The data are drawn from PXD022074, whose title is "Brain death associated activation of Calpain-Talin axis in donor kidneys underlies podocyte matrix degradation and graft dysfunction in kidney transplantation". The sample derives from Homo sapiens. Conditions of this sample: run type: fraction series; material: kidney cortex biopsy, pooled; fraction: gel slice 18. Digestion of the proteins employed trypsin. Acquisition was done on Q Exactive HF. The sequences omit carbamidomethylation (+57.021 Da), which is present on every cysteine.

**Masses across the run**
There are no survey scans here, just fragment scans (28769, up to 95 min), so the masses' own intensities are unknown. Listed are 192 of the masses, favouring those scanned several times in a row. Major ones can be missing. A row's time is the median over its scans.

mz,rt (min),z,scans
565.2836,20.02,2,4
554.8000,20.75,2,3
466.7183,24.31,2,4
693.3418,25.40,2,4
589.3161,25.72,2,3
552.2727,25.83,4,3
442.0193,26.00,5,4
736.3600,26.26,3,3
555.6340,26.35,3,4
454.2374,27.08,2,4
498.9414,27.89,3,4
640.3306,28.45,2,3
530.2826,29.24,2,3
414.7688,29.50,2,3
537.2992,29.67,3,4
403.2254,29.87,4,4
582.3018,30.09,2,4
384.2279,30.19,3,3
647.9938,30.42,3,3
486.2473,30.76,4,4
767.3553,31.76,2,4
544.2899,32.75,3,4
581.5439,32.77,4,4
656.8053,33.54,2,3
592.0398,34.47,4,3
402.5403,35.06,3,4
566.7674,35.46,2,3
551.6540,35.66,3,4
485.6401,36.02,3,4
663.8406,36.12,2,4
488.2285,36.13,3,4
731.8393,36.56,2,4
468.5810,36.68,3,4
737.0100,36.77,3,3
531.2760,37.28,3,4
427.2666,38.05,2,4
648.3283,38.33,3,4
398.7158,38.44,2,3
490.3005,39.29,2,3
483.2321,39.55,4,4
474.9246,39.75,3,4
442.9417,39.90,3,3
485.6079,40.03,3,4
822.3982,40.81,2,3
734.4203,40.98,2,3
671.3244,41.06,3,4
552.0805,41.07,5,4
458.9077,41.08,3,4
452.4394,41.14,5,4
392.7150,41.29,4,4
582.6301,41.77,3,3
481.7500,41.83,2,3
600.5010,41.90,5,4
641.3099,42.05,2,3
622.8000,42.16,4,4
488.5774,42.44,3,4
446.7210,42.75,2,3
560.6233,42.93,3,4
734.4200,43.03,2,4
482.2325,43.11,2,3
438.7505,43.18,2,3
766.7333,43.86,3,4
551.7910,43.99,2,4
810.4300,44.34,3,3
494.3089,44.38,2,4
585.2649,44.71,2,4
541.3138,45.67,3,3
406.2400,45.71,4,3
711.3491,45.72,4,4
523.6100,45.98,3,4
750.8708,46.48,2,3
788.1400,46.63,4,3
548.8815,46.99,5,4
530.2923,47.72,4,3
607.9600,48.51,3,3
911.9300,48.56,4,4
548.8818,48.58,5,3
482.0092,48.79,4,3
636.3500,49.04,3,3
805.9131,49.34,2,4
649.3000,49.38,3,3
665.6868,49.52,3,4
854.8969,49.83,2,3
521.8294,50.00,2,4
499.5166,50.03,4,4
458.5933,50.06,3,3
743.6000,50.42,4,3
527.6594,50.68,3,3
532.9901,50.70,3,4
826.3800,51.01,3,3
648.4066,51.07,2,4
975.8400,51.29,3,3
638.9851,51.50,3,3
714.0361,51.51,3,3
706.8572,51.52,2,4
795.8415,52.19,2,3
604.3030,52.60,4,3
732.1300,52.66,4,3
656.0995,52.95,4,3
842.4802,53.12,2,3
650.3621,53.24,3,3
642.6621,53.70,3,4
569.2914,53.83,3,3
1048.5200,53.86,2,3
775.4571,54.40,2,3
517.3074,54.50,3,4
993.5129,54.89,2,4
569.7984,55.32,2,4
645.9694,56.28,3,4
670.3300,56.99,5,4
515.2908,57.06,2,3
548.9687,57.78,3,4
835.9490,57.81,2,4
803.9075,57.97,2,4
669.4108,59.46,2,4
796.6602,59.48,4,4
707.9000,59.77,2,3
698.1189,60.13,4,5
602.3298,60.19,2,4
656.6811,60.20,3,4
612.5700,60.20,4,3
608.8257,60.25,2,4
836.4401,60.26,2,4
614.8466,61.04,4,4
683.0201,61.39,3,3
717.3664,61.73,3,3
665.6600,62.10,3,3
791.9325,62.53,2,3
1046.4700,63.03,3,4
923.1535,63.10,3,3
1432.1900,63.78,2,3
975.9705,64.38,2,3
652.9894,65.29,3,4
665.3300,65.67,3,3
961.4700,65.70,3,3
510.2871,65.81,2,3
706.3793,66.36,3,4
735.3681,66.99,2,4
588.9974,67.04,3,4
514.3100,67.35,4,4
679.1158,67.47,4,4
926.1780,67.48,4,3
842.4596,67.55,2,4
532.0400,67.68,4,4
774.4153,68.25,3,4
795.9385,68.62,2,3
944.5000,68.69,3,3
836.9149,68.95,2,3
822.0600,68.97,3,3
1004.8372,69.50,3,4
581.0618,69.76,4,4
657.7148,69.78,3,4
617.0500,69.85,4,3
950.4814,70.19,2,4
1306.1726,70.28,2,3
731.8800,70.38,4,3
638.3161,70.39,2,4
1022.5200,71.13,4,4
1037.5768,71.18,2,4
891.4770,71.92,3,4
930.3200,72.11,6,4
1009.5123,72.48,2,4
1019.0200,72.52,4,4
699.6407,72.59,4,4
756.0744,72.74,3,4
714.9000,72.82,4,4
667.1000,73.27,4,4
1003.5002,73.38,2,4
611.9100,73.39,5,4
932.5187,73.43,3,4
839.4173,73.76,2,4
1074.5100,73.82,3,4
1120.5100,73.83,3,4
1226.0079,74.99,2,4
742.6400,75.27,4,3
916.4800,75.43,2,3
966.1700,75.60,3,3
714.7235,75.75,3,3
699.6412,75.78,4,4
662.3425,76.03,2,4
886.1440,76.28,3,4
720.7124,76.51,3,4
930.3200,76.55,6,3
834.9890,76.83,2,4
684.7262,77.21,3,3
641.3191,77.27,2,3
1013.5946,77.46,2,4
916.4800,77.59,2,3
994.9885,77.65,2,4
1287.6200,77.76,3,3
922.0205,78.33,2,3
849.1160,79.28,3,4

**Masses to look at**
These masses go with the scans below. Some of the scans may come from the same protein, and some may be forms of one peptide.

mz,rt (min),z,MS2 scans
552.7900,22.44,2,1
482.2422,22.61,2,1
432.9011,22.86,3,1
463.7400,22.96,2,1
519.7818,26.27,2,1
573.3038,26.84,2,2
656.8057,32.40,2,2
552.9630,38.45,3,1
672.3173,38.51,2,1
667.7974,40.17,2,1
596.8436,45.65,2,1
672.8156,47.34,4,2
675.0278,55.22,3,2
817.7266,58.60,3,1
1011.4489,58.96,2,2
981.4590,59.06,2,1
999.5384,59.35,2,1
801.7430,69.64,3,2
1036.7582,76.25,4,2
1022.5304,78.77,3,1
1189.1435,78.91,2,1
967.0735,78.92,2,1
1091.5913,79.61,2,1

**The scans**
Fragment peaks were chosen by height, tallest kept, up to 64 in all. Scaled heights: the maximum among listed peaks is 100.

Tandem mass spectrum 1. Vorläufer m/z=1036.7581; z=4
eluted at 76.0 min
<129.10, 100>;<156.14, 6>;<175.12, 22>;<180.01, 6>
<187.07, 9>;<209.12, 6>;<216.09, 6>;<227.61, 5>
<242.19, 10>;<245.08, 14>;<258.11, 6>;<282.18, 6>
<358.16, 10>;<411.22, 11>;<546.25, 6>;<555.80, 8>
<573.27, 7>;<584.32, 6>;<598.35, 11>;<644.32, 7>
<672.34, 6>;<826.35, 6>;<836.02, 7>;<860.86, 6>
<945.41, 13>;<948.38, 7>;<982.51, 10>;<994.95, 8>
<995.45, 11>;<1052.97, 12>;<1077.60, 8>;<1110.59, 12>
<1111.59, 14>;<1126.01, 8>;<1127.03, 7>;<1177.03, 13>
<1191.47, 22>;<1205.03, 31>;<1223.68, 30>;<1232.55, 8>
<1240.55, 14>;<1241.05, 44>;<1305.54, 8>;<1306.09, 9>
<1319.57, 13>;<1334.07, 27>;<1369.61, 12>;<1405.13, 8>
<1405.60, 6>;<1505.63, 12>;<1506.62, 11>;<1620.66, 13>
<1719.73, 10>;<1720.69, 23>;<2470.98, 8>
Peaks accounted for:
175.12 → y1
242.19 → b2
258.11 → internal-AGE
282.18 → internal-PAL
358.16 → internal-LDE
411.22 → internal-PALE
555.80 → b10(2+)
945.41 → y16(2+)
948.38 → y7
994.95 → y17(2+)
995.45 → y17(2+) isotope
1110.59 → b10
1111.59 → b10 isotope
1126.01 → y19(2+)
1191.47 → y9
1205.03 → y21(2+)
1223.68 → b11
1240.55 → y22(2+)
1319.57 → y10
1505.63 → y12
1620.66 → y13
1719.73 → y14
Suggested sequence: LKPALETLDELLAAGEAGTFDVAVVDADKENCSAYYER (90%)
From: Catechol O-methyltransferase domain-containing protein 1 (COMTD1, Q86VU5)

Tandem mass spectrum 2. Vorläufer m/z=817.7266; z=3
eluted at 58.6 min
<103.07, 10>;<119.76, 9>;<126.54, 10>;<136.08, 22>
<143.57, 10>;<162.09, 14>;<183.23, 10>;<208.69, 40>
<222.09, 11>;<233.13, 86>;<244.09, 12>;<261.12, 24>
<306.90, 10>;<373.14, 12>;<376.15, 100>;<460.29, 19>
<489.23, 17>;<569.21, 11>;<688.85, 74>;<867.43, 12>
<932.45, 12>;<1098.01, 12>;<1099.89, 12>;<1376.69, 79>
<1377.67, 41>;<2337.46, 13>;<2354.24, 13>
Peaks accounted for:
136.08 → Y immonium
162.09 → a1
233.13 → a2
244.09 → internal-DQ
261.12 → b2
373.14 → internal-EDQ
376.15 → b3
460.29 → y4
489.23 → b4
688.85 → y12(2+)
1376.69 → y12
Suggested sequence: [Delta:H(2)C(2)]-YADLTEDQLPSCESLKDTIAR (40%)
From: Phosphoglycerate mutase 1 (PGAM1, P18669), if the peptide is right

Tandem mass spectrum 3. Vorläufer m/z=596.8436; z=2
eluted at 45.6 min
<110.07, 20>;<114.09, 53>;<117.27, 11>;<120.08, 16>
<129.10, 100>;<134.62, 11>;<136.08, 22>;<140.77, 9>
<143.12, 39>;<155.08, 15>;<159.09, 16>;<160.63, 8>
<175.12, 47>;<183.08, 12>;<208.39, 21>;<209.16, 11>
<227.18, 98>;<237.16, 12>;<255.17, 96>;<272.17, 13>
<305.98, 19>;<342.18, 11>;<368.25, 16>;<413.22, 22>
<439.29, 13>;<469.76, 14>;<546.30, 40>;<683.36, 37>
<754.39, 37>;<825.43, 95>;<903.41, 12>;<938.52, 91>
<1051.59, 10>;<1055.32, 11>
Peaks accounted for:
110.07 → H immonium
114.09 → a1
175.12 → y1
227.18 → a2
237.16 → b2-18
255.17 → b2
342.18 → y6(2+)
368.25 → b3
413.22 → y8(2+)
439.29 → b4
469.76 → y9(2+)
546.30 → y5
683.36 → y6
754.39 → y7
825.43 → y8
938.52 → y9
1051.59 → y10
Suggested sequence: [Acetyl]-VLIAAHGNSLR (85%)
From: Phosphoglycerate mutase 1 (PGAM1, P18669) (or a close relative)

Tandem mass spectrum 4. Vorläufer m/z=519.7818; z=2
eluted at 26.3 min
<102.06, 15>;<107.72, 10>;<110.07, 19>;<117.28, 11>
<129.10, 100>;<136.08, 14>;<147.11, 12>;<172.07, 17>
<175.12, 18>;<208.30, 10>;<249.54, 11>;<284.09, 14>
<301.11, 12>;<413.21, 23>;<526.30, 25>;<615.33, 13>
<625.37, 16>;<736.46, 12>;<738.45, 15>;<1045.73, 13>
Peaks accounted for:
102.06 → E immonium
110.07 → H immonium
129.10 → y1-18
147.11 → y1
172.07 → b2
284.09 → b3-17
301.11 → b3
413.21 → y3
526.30 → y4
625.37 → y5
738.45 → y6
Suggested sequence: NGELVIHEK (99%)
From: Tumor necrosis factor ligand superfamily member 10 (TNFSF10, P50591)

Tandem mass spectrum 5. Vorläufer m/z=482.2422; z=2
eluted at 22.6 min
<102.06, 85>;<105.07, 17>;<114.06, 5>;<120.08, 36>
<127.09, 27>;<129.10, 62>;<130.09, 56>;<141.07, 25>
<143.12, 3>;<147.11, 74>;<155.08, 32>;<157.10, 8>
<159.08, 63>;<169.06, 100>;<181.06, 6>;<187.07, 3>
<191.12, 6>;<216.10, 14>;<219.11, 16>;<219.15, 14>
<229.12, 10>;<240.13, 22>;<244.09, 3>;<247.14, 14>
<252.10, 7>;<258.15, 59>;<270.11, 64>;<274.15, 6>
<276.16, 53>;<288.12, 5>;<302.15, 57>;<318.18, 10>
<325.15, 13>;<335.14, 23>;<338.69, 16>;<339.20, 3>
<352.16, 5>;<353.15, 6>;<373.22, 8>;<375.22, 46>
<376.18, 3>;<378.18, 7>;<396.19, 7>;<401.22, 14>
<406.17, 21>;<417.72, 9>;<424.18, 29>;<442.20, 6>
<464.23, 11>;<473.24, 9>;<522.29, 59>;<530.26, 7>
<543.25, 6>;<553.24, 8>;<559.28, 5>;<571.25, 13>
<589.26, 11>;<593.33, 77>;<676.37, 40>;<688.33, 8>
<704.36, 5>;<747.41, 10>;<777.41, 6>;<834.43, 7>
Peaks accounted for:
102.06 → a1
129.10 → y1-18
130.09 → y1-17
147.11 → y1
159.08 → a2
169.06 → b2-18
187.07 → b2
216.10 → internal-NE-28
244.09 → internal-NE
258.15 → y2-18
270.11 → b3-18
276.16 → y2
288.12 → b3
338.69 → y6(2+)
401.22 → internal-TKGN
417.72 → y8(2+)
473.24 → precursor-18(2+)
676.37 → y6
688.33 → b7
777.41 → y7
834.43 → y8
Suggested sequence: EGTTKGNEK (98%)
From: G patch domain-containing protein 4 (GPATCH4, Q5T3I0)

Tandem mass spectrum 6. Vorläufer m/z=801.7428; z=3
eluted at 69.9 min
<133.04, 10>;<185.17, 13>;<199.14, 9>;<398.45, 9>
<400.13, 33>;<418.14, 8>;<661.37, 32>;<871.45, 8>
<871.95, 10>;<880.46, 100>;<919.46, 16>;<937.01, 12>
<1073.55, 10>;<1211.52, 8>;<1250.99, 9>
Peaks accounted for:
133.04 → C(cam) immonium
400.13 → b3-18
418.14 → b3
661.37 → y10(2+)
871.45 → y14-18(2+)
871.95 → y14-17(2+)
880.46 → y14(2+)
937.01 → y15(2+)
1073.55 → y17(2+)
Suggested sequence: EQCLLPPEDSRLWQYLLSR (90%)
From: Catechol O-methyltransferase domain-containing protein 1 (COMTD1, Q86VU5)

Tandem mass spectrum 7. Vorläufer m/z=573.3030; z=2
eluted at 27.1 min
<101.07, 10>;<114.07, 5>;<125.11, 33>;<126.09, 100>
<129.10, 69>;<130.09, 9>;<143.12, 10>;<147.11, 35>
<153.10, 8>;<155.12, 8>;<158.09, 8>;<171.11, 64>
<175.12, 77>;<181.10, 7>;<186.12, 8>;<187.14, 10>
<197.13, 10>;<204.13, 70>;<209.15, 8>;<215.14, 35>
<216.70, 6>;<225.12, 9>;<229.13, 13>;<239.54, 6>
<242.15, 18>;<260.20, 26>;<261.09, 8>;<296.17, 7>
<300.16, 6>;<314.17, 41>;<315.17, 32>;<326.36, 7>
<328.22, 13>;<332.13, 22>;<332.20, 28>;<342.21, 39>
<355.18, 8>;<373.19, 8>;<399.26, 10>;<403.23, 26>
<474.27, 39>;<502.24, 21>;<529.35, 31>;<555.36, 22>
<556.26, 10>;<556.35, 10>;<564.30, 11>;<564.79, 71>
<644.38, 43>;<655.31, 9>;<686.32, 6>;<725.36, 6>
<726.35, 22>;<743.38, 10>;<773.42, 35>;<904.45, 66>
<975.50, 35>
Peaks accounted for:
101.07 → Q immonium
129.10 → y1-18
130.09 → y1-17
143.12 → a1
147.11 → y1
171.11 → b1
186.12 → y2-18
204.13 → y2
225.12 → b2-17
242.15 → b2
261.09 → internal-ME
300.16 → internal-EAV
314.17 → y7-17(2+)
315.17 → y3-17
332.13 → internal-AME
332.20 → y3
355.18 → b3-18
373.19 → b3
403.23 → y4
474.27 → y5
502.24 → b4
564.30 → precursor-18(2+)
564.79 → precursor-17(2+)
644.38 → y7
655.31 → b6-17
725.36 → b7-18
726.35 → b7-17
743.38 → b7
773.42 → y8
904.45 → y9
975.50 → y10
Suggested sequence: [Acetyl]-KAMEAVAAQGK (90%)
From: Phosphoglycerate mutase 1 (PGAM1, P18669) (or a close relative)

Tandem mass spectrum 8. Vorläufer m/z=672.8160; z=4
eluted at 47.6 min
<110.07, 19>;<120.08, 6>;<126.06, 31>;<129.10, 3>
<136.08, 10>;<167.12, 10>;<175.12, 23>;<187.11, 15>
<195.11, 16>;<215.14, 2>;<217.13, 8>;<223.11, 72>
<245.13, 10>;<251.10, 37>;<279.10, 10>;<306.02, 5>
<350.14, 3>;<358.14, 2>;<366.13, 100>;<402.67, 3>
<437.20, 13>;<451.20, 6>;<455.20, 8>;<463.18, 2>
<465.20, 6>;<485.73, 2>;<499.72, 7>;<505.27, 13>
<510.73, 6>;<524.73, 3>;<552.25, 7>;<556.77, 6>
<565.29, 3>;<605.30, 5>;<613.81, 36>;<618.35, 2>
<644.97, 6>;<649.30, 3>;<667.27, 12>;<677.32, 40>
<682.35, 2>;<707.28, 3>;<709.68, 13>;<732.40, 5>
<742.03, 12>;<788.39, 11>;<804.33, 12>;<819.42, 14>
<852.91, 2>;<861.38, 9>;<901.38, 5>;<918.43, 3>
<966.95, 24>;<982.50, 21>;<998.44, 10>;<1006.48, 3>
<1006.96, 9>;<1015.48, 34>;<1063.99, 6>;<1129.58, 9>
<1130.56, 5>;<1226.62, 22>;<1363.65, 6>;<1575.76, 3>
Peaks accounted for:
110.07 → H immonium
120.08 → F immonium
136.08 → Y immonium
167.12 → internal-PP-28
175.12 → y1
195.11 → internal-PP
217.13 → internal-PF-28
223.11 → a2
245.13 → internal-PF
251.10 → b2
279.10 → internal-YD
350.14 → internal-PDH
358.14 → internal-PME
366.13 → b3
437.20 → a4
455.20 → internal-PPME
465.20 → b4
505.27 → y4
552.25 → internal-PPPME
556.77 → y9-17(2+)
565.29 → y9(2+)
605.30 → y10-17(2+)
613.81 → y10(2+)
618.35 → y5
644.97 → y16(3+)
649.30 → internal-PPPPME
667.27 → internal-PPMEPD
677.32 → y17(3+)
682.35 → y11(2+)
707.28 → internal-PMEPDH
709.68 → y18(3+)
732.40 → y6
742.03 → y19(3+)
788.39 → y13(2+)
819.42 → y7
852.91 → y14(2+)
918.43 → y15(2+)
966.95 → y16(2+)
982.50 → y8
1006.48 → y17-18(2+)
1006.96 → y17-17(2+)
1015.48 → y17(2+)
1063.99 → y18(2+)
1129.58 → y9
1226.62 → y10
1363.65 → y11
1575.76 → y13
Suggested sequence: SYDVPPPPMEPDHPFYSNISKDR (99%)
From: Phosphoglycerate mutase 1 (PGAM1, P18669) (or a close relative)

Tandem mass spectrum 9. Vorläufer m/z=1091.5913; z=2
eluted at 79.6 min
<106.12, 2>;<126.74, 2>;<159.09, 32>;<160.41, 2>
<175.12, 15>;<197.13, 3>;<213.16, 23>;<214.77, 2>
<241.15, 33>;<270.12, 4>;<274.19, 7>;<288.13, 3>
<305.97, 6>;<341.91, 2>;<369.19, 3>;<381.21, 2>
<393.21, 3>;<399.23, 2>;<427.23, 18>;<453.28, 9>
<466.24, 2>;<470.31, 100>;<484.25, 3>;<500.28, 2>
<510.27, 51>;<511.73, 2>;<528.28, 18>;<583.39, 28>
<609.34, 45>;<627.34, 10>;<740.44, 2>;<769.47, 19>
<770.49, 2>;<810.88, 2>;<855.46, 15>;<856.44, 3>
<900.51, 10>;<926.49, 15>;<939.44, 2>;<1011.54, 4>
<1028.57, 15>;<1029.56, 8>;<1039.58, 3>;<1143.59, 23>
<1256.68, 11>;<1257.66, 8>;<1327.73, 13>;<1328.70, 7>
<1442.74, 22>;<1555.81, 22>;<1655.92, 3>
Peaks accounted for:
159.09 → W immonium
175.12 → y1
197.13 → internal-PV
213.16 → a2
241.15 → b2
270.12 → internal-WT-18
274.19 → y2
288.13 → internal-WT
427.23 → b3
453.28 → y4-17
470.31 → y4
500.28 → a4
510.27 → b4-18
528.28 → b4
583.39 → y5
609.34 → b5-18
627.34 → b5
740.44 → b6
769.47 → y6
855.46 → b7
900.51 → y7
926.49 → b8
1011.54 → y8-17
1028.57 → y8
1039.58 → b9
1143.59 → y9
1256.68 → y10
1327.73 → y11
1442.74 → y12
1555.81 → y13
Suggested sequence: [Delta:H(2)C(2)]-TLWTVLDAIDQMWLPVVR (90%)
From: Phosphoglycerate mutase 1 (PGAM1, P18669) (or a close relative)

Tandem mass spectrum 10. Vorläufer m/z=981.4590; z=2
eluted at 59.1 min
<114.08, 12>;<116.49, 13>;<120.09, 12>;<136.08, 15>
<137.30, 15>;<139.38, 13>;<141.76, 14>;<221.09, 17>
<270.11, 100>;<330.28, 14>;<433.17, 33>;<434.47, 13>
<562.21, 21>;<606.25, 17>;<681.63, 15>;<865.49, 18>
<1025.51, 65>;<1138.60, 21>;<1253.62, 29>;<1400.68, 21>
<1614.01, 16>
Peaks accounted for:
136.08 → Y immonium
221.09 → internal-GY
270.11 → b3
433.17 → b4
562.21 → b5
865.49 → y7
1025.51 → y8
1138.60 → y9
1253.62 → y10
1400.68 → y11
Suggested sequence: [Delta:H(2)C(2)]-DAGYEFDICFTSVQKR (40%)
From: Phosphoglycerate mutase 1 (PGAM1, P18669), if the peptide is right

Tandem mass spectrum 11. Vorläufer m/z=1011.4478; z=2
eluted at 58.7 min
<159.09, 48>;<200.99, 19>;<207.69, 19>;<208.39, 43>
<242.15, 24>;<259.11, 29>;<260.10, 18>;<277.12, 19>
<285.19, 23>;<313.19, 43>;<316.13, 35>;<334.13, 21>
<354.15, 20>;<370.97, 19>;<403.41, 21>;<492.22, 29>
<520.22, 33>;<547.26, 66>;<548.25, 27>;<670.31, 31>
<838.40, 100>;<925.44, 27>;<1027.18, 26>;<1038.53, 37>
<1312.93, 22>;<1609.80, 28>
Peaks accounted for:
159.09 → W immonium
259.11 → b2-18
277.12 → b2
316.13 → b3-18
334.13 → b3
492.22 → a4
520.22 → b4
670.31 → y6
838.40 → y8
925.44 → y9
1038.53 → y10
Suggested sequence: [Acetyl]-FSGWYDADLSPAGHEEAK (40%)
From: Phosphoglycerate mutase 1 (PGAM1, P18669), if the peptide is right

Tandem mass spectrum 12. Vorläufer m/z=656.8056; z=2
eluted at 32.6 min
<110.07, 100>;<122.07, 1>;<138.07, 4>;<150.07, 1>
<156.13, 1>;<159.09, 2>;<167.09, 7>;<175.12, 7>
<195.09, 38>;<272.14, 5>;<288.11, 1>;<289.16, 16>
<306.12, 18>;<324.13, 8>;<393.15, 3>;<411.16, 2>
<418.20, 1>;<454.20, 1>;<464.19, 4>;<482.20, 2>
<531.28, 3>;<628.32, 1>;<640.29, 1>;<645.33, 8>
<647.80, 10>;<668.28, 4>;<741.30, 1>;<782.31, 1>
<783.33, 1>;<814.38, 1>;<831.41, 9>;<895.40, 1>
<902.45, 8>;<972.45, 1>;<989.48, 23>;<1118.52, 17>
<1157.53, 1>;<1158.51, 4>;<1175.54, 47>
Peaks accounted for:
110.07 → H immonium
159.09 → W immonium
167.09 → a2
175.12 → y1
195.09 → b2
272.14 → y2-17
289.16 → y2
306.12 → b3-18
324.13 → b3
393.15 → b4-18
411.16 → b4
418.20 → y3
454.20 → a5
464.19 → b5-18
482.20 → b5
531.28 → y4
645.33 → y5
647.80 → precursor-18(2+)
668.28 → b6
814.38 → y6-17
831.41 → y6
895.40 → b8
902.45 → y7
972.45 → y8-17
989.48 → y8
1118.52 → y9
1157.53 → y10-18
1158.51 → y10-17
1175.54 → y10
Suggested sequence: HGESAWNLENR (99%)
From: Phosphoglycerate mutase 1 (PGAM1, P18669)

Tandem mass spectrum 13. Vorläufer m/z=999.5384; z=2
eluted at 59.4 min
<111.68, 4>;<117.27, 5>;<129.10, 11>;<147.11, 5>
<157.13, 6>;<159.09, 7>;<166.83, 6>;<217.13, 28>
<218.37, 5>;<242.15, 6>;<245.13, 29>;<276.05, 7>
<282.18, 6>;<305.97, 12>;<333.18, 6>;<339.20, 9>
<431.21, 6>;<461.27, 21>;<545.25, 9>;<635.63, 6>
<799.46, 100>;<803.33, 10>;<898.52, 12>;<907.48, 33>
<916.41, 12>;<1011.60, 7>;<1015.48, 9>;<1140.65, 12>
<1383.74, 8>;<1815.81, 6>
Peaks accounted for:
129.10 → y1-18
147.11 → y1
157.13 → a2
159.09 → W immonium
217.13 → internal-PF-28
242.15 → internal-QI
245.13 → internal-PF
282.18 → b3
333.18 → y3
339.20 → internal-PQI
431.21 → internal-PFW
461.27 → y4
545.25 → internal-PFWN
799.46 → y7
803.33 → internal-PFWNEE
898.52 → y8
907.48 → y15(2+)
1011.60 → y9
1140.65 → y10
1383.74 → y12
Suggested sequence: ALPFWNEEIVPQIKEGK (99%)
From: Phosphoglycerate mutase 1 (PGAM1, P18669) (or a close relative)

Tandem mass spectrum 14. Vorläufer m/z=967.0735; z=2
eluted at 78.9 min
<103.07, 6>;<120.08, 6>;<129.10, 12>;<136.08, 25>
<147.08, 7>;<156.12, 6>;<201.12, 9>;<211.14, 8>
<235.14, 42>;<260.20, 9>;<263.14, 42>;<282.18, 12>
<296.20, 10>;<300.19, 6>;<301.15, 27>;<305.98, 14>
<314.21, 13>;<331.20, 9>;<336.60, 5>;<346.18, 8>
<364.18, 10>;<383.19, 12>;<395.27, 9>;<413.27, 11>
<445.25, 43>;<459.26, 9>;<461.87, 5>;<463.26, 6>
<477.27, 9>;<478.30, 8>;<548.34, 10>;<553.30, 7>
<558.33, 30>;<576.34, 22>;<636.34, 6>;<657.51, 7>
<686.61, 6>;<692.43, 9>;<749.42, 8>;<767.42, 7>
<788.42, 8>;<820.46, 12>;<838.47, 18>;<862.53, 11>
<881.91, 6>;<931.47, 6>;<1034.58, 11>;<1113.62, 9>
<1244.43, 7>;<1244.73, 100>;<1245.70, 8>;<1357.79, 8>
Peaks accounted for:
120.08 → F immonium
136.08 → Y immonium
201.12 → internal-IS
211.14 → internal-LP
235.14 → a2
260.20 → y2
263.14 → b2
296.20 → internal-ISL-18
314.21 → internal-ISL
346.18 → internal-YIS-18
364.18 → internal-YIS
383.19 → internal-PLGD
445.25 → b4-18
463.26 → b4
477.27 → internal-YISL
478.30 → y4
553.30 → internal-PLGDGL
558.33 → b5-18
576.34 → b5
692.43 → y6
862.53 → y8
1034.58 → y10
1244.73 → y12
1357.79 → y13
Suggested sequence: VYISLLPLGDGLTLAFKI (99%)
From: Catechol O-methyltransferase domain-containing protein 1 (COMTD1, Q86VU5)

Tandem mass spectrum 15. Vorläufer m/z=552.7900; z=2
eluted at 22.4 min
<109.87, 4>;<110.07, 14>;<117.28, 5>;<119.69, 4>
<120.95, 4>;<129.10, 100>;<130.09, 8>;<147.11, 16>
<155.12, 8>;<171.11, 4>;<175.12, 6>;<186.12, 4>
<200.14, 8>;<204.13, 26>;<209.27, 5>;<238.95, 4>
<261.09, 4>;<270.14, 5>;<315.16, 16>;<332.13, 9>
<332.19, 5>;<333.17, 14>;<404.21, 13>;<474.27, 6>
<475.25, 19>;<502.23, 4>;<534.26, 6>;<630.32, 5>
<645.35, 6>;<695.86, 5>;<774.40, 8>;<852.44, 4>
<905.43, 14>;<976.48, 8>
Peaks accounted for:
129.10 → y1-18
130.09 → y1-17
147.11 → y1
186.12 → y2-18
200.14 → b2
204.13 → y2
315.16 → y3-18
332.13 → internal-AME
333.17 → y3
404.21 → y4
475.25 → y5
630.32 → b6
645.35 → y7
774.40 → y8
905.43 → y9
976.48 → y10
Suggested sequence: KAMEAVAAQ[Deamidated]GK (95%)
From: Phosphoglycerate mutase 1 (PGAM1, P18669) (or a close relative)

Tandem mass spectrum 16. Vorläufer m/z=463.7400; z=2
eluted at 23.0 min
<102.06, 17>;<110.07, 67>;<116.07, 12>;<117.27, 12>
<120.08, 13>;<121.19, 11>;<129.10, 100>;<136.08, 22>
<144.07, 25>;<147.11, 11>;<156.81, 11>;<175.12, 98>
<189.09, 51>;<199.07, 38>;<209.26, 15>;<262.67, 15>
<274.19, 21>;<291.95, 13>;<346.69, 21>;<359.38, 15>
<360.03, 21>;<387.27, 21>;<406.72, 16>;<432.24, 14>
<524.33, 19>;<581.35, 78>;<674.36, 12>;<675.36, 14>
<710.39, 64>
Peaks accounted for:
102.06 → E immonium
110.07 → H immonium
175.12 → y1
189.09 → a2
199.07 → b2-18
262.67 → y4(2+)
274.19 → y2
346.69 → y6-18(2+)
387.27 → y3
524.33 → y4
581.35 → y5
710.39 → y6
Suggested sequence: DTEGHLVR (99%)
From: Na(+)/H(+) exchange regulatory cofactor NHE-RF3 (PDZK1, Q5T2W1)

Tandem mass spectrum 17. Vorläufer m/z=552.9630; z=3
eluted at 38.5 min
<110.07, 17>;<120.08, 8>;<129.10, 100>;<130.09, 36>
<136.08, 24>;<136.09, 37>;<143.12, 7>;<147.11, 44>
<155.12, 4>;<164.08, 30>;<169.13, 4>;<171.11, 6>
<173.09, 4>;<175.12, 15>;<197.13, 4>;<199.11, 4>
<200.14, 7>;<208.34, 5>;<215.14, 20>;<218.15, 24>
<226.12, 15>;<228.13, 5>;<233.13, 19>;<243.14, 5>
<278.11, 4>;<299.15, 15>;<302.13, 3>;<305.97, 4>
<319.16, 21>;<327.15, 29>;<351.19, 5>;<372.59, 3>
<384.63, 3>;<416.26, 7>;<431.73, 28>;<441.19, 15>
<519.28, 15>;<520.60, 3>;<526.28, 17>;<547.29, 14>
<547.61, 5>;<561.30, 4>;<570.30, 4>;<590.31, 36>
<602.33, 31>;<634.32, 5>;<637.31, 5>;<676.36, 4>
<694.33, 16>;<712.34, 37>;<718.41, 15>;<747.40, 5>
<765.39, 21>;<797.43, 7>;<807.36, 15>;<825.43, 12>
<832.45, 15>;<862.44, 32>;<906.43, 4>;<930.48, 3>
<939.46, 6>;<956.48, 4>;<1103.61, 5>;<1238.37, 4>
Peaks accounted for:
110.07 → H immonium
129.10 → y1-18
130.09 → y1-17
136.08 → Y immonium
136.09 → a1
143.12 → internal-GL-28
147.11 → y1
164.08 → b1
171.11 → internal-GL
173.09 → internal-TA
197.13 → internal-LT-18
200.14 → y2-18
215.14 → internal-LT
218.15 → y2
228.13 → internal-LN
278.11 → internal-YGG
299.15 → a2
319.16 → b6-18(2+)
327.15 → b2
351.19 → y7-17(2+)
441.19 → b4
519.28 → y5
547.29 → precursor-17(3+)
561.30 → b11-17(2+)
590.31 → y6
634.32 → b12(2+)
637.31 → b6-18
694.33 → b7-18
712.34 → b7
718.41 → y7
747.40 → y15(2+)
797.43 → a8
825.43 → b8
832.45 → y8
939.46 → b9
1103.61 → y11
Suggested sequence: [Delta:H(2)C(2)]-HYGGLTGLNKAETAAK (90%)
From: Phosphoglycerate mutase 1 (PGAM1, P18669) (or a close relative)

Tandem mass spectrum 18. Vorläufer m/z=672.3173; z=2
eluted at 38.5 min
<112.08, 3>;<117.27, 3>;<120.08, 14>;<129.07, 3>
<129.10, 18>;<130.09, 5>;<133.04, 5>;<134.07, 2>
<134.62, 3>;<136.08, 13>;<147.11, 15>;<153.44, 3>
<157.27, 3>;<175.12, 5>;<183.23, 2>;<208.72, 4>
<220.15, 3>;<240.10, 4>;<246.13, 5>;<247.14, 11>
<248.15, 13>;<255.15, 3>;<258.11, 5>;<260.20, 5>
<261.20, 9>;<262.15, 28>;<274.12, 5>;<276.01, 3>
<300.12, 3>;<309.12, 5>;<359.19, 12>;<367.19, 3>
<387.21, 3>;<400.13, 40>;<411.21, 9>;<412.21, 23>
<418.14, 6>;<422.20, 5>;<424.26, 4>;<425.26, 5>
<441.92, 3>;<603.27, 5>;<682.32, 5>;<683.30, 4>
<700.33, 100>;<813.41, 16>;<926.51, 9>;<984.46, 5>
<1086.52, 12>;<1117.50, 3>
Peaks accounted for:
133.04 → C(cam) immonium
175.12 → y1
240.10 → b2-18
246.13 → internal-CL-28
258.11 → b2
262.15 → y2
274.12 → internal-CL
387.21 → internal-CLL
400.13 → b3-18
418.14 → b3
603.27 → y5
682.32 → y6-18
683.30 → y6-17
700.33 → y6
813.41 → y7
926.51 → y8
1086.52 → y9
Suggested sequence: EQCLLPPEDSR (99%)
From: Catechol O-methyltransferase domain-containing protein 1 (COMTD1, Q86VU5)

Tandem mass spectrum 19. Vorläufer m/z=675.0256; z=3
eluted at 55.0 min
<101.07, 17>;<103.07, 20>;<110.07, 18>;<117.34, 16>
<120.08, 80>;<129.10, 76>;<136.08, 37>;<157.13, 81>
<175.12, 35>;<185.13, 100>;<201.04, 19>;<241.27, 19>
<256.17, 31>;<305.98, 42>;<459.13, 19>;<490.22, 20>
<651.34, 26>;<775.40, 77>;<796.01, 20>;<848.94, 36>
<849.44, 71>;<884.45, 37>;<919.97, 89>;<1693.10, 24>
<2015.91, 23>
Peaks accounted for:
101.07 → Q immonium
120.08 → F immonium
136.08 → Y immonium
157.13 → a2
175.12 → y1
185.13 → b2
256.17 → b3
651.34 → y5
775.40 → y13(2+)
848.94 → y14(2+)
849.44 → y14(2+) isotope
884.45 → y15(2+)
919.97 → y16(2+)
Suggested sequence: LAAAFAVSRLEQDEYALR (90%)
From: Trifunctional enzyme subunit beta, mitochondrial (HADHB, P55084)

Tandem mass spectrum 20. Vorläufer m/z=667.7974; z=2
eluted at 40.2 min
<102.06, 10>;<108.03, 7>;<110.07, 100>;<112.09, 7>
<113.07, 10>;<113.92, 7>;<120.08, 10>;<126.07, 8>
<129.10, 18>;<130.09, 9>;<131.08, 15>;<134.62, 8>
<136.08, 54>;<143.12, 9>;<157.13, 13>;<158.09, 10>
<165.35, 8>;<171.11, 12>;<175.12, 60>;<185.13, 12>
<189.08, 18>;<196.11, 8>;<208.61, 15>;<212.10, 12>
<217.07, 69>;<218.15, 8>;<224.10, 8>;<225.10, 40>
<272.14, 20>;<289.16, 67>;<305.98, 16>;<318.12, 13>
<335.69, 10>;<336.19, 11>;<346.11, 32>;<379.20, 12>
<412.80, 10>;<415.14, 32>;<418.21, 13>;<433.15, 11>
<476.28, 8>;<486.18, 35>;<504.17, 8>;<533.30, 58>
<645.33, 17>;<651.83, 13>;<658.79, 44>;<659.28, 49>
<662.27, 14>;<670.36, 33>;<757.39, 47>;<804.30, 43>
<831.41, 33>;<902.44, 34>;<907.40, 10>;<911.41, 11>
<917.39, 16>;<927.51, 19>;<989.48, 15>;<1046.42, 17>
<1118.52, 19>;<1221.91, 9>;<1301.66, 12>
Peaks accounted for: none
Suggested sequence: no reliable match

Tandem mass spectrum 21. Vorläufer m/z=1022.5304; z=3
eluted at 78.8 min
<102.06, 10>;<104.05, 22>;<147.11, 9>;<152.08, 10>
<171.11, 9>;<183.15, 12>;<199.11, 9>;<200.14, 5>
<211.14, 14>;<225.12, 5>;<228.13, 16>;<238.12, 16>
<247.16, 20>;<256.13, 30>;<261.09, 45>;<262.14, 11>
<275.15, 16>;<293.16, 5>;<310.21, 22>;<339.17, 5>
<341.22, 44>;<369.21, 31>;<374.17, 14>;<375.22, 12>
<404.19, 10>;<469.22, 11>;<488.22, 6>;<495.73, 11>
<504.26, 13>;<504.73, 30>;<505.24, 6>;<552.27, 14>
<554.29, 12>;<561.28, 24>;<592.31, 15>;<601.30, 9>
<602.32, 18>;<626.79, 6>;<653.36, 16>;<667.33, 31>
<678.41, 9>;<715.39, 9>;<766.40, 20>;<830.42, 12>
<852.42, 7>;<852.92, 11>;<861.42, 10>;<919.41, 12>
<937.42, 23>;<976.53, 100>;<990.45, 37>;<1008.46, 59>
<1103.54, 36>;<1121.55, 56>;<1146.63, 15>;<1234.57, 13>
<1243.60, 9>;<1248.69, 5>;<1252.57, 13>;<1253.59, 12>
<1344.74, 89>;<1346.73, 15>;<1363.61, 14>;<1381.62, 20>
Peaks accounted for:
102.06 → E immonium
104.05 → M immonium
147.11 → y1
152.08 → a1
171.11 → internal-GL
183.15 → internal-LP-28
199.11 → internal-PT
200.14 → internal-LN-28
211.14 → internal-LP
228.13 → internal-LN
238.12 → internal-PTG-18
256.13 → internal-PTG
261.09 → internal-ME
262.14 → y2
275.15 → b2-18
293.16 → b2
310.21 → internal-PIV
341.22 → internal-LNL
369.21 → internal-LPTG
374.17 → internal-IME
375.22 → y3
404.19 → b3-18
469.22 → b8(2+)
488.22 → internal-MELN
495.73 → b9-18(2+)
504.26 → y4
504.73 → b9(2+)
552.27 → b10-18(2+)
561.28 → b10(2+)
592.31 → b5
602.32 → internal-PIVYE
626.79 → b11(2+)
667.33 → y5
766.40 → y6
852.42 → b15-18(2+)
852.92 → b15-17(2+)
861.42 → b15(2+)
919.41 → b8-18
937.42 → b8
976.53 → y8
990.45 → b9-18
1008.46 → b9
1103.54 → b10-18
1121.55 → b10
1146.63 → y10
1234.57 → b11-18
1252.57 → b11
1344.74 → y12
1363.61 → b12-18
1381.62 → b12
Suggested sequence: [Acetyl]-HLEGLSEEAIMELNLPTGIPIVYELDK (80%)
From: Phosphoglycerate mutase 1 (PGAM1, P18669), if the peptide is right

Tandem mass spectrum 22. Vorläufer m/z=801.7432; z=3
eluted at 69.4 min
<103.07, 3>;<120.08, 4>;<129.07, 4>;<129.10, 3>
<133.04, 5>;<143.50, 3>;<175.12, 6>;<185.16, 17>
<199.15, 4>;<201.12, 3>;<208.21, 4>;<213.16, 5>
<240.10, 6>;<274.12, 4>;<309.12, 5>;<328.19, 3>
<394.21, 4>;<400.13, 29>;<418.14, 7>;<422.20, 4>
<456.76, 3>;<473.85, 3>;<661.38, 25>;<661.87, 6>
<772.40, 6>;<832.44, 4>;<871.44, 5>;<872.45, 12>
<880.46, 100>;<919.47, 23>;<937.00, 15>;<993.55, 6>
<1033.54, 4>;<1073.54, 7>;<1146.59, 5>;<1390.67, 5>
The same precursor as scan 6 and at about the same time. The peaks in common include scan 6's b3, y10(2+), y14(2+) and y15(2+).
Peaks accounted for:
133.04 → C(cam) immonium
175.12 → y1
240.10 → b2-18
274.12 → internal-CL
400.13 → b3-18
418.14 → b3
661.38 → y10(2+)
880.46 → y14(2+)
937.00 → y15(2+)
993.55 → y16(2+)
Suggested sequence: EQCLLPPEDSRLWQYLLSR (90%)
From: Catechol O-methyltransferase domain-containing protein 1 (COMTD1, Q86VU5)
Likely co-fragmented peptide: LVDQNIFSFYLSR (2+), giving b2 213.16, b3 328.19, y6 772.40, y7 919.47, y9 1146.59

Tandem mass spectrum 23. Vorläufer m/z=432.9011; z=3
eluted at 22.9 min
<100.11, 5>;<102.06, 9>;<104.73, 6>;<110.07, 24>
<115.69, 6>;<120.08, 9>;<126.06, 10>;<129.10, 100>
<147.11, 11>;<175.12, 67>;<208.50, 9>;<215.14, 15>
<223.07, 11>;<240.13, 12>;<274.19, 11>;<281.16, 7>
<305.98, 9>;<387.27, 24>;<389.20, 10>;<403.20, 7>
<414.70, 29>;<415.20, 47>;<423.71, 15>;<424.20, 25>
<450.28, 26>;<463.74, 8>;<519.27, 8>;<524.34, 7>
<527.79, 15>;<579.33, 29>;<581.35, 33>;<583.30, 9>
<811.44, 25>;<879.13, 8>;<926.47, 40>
Against scan 16, the neutral mass is about 370.22 Da heavier. Recurring here: scan 16's y1, y2, y3 and y5.
Peaks accounted for:
102.06 → E immonium
110.07 → H immonium
175.12 → y1
215.14 → a2
274.19 → y2
387.27 → y3
463.74 → y8(2+)
519.27 → y9-17(2+)
527.79 → y9(2+)
581.35 → y5
583.30 → y10-18(2+)
811.44 → y7
926.47 → y8
Suggested sequence: IEKDTEGHLVR (99%)
From: Na(+)/H(+) exchange regulatory cofactor NHE-RF3 (PDZK1, Q5T2W1)

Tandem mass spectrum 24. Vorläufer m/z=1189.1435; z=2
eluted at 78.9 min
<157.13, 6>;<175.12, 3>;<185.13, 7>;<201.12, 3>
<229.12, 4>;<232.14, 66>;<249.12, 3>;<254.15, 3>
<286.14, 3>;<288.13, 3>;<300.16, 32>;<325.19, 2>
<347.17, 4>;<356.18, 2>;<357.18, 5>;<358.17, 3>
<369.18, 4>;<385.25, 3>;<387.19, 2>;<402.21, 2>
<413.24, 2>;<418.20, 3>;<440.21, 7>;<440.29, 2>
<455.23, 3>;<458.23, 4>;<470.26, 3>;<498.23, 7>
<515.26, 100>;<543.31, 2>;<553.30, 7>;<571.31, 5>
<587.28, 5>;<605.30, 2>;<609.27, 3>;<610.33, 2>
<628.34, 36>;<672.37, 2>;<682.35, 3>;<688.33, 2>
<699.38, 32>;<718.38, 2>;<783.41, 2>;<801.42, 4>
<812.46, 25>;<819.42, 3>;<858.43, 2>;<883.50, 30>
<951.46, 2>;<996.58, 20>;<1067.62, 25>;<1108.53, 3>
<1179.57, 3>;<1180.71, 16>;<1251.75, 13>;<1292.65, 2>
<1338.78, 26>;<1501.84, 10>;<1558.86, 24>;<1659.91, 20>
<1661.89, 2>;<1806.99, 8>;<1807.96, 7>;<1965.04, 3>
Peaks accounted for:
157.13 → a2
175.12 → y1
185.13 → b2
201.12 → internal-LD-28
229.12 → internal-LD
232.14 → y2
249.12 → internal-TF
286.14 → internal-DLG
300.16 → b3
347.17 → y3
385.25 → a4
387.19 → internal-DLGT
413.24 → b4
418.20 → y4
470.26 → b5
498.23 → y5-17
515.26 → y5
543.31 → a6
553.30 → b6-18
571.31 → b6
610.33 → y6-18
628.34 → y6
682.35 → y7-17
699.38 → y7
718.38 → b7
801.42 → b8-18
812.46 → y8
819.42 → b8
858.43 → b9-18
883.50 → y9
996.58 → y10
1067.62 → y11
1108.53 → b11-18
1179.57 → b12-18
1180.71 → y12
1251.75 → y13
1292.65 → b13-18
1338.78 → y14
1501.84 → y15
1558.86 → y16
1659.91 → y17
1965.04 → y20
Suggested sequence: ALDLGTFTGYSALALALALPADGR (99%)
From: Catechol O-methyltransferase domain-containing protein 1 (COMTD1, Q86VU5)

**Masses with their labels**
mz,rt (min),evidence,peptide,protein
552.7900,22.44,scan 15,KAMEAVAAQ[Deamidated]GK,PGAM1 (or a close relative)
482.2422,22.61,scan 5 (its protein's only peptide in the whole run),EGTTKGNEK,GPATCH4 (rests on one peptide)
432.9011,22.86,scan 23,IEKDTEGHLVR,PDZK1
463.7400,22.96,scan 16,DTEGHLVR,PDZK1
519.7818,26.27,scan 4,NGELVIHEK,TNFSF10
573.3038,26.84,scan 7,[Acetyl]-KAMEAVAAQGK,PGAM1 (or a close relative)
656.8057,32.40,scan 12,HGESAWNLENR,PGAM1
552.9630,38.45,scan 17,[Delta:H(2)C(2)]-HYGGLTGLNKAETAAK,PGAM1 (or a close relative)
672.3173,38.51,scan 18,EQCLLPPEDSR,COMTD1
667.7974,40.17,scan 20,unassigned,-
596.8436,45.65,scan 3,[Acetyl]-VLIAAHGNSLR,PGAM1 (or a close relative)
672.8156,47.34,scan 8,SYDVPPPPMEPDHPFYSNISKDR,PGAM1 (or a close relative)
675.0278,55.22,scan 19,LAAAFAVSRLEQDEYALR,HADHB
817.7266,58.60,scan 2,[Delta:H(2)C(2)]-YADLTEDQLPSCESLKDTIAR (only a guess),"PGAM1, if the peptide is right"
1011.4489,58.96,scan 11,[Acetyl]-FSGWYDADLSPAGHEEAK (only a guess),"PGAM1, if the peptide is right"
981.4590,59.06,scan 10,[Delta:H(2)C(2)]-DAGYEFDICFTSVQKR (only a guess),"PGAM1, if the peptide is right"
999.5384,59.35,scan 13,ALPFWNEEIVPQIKEGK,PGAM1 (or a close relative)
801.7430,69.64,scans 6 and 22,EQCLLPPEDSRLWQYLLSR,COMTD1
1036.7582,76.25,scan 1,LKPALETLDELLAAGEAGTFDVAVVDADKENCSAYYER,COMTD1
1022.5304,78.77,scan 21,[Acetyl]-HLEGLSEEAIMELNLPTGIPIVYELDK (uncertain),"PGAM1, if the peptide is right"
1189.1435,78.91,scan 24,ALDLGTFTGYSALALALALPADGR,COMTD1
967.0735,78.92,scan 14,VYISLLPLGDGLTLAFKI,COMTD1
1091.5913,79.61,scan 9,[Delta:H(2)C(2)]-TLWTVLDAIDQMWLPVVR,PGAM1 (or a close relative)

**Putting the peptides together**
- Scans 1, 6, 14, 18, 22 and 24: 5 peptides of Catechol O-methyltransferase domain-containing protein 1 (COMTD1, Q86VU5). These scans cover residues 43-61, 106-129, 160-197 and 245-262 of its 262 residues.
- Scans 3, 7, 8, 9, 12, 13, 15 and 17: 7 peptides of Phosphoglycerate mutase 1 (PGAM1, P18669). These scans cover residues 11-21, 66-83, 91-106, 118-140, 163-179, 181-191 and 241-251 of its 254 residues. 6 of the peptides could also come from a close relative. Scans 2, 10, 11 and 21 may belong here too.
- Scans 16 and 23: 2 peptides of Na(+)/H(+) exchange regulatory cofactor NHE-RF3 (PDZK1, Q5T2W1). These scans cover residues 26-36 of its 519 residues.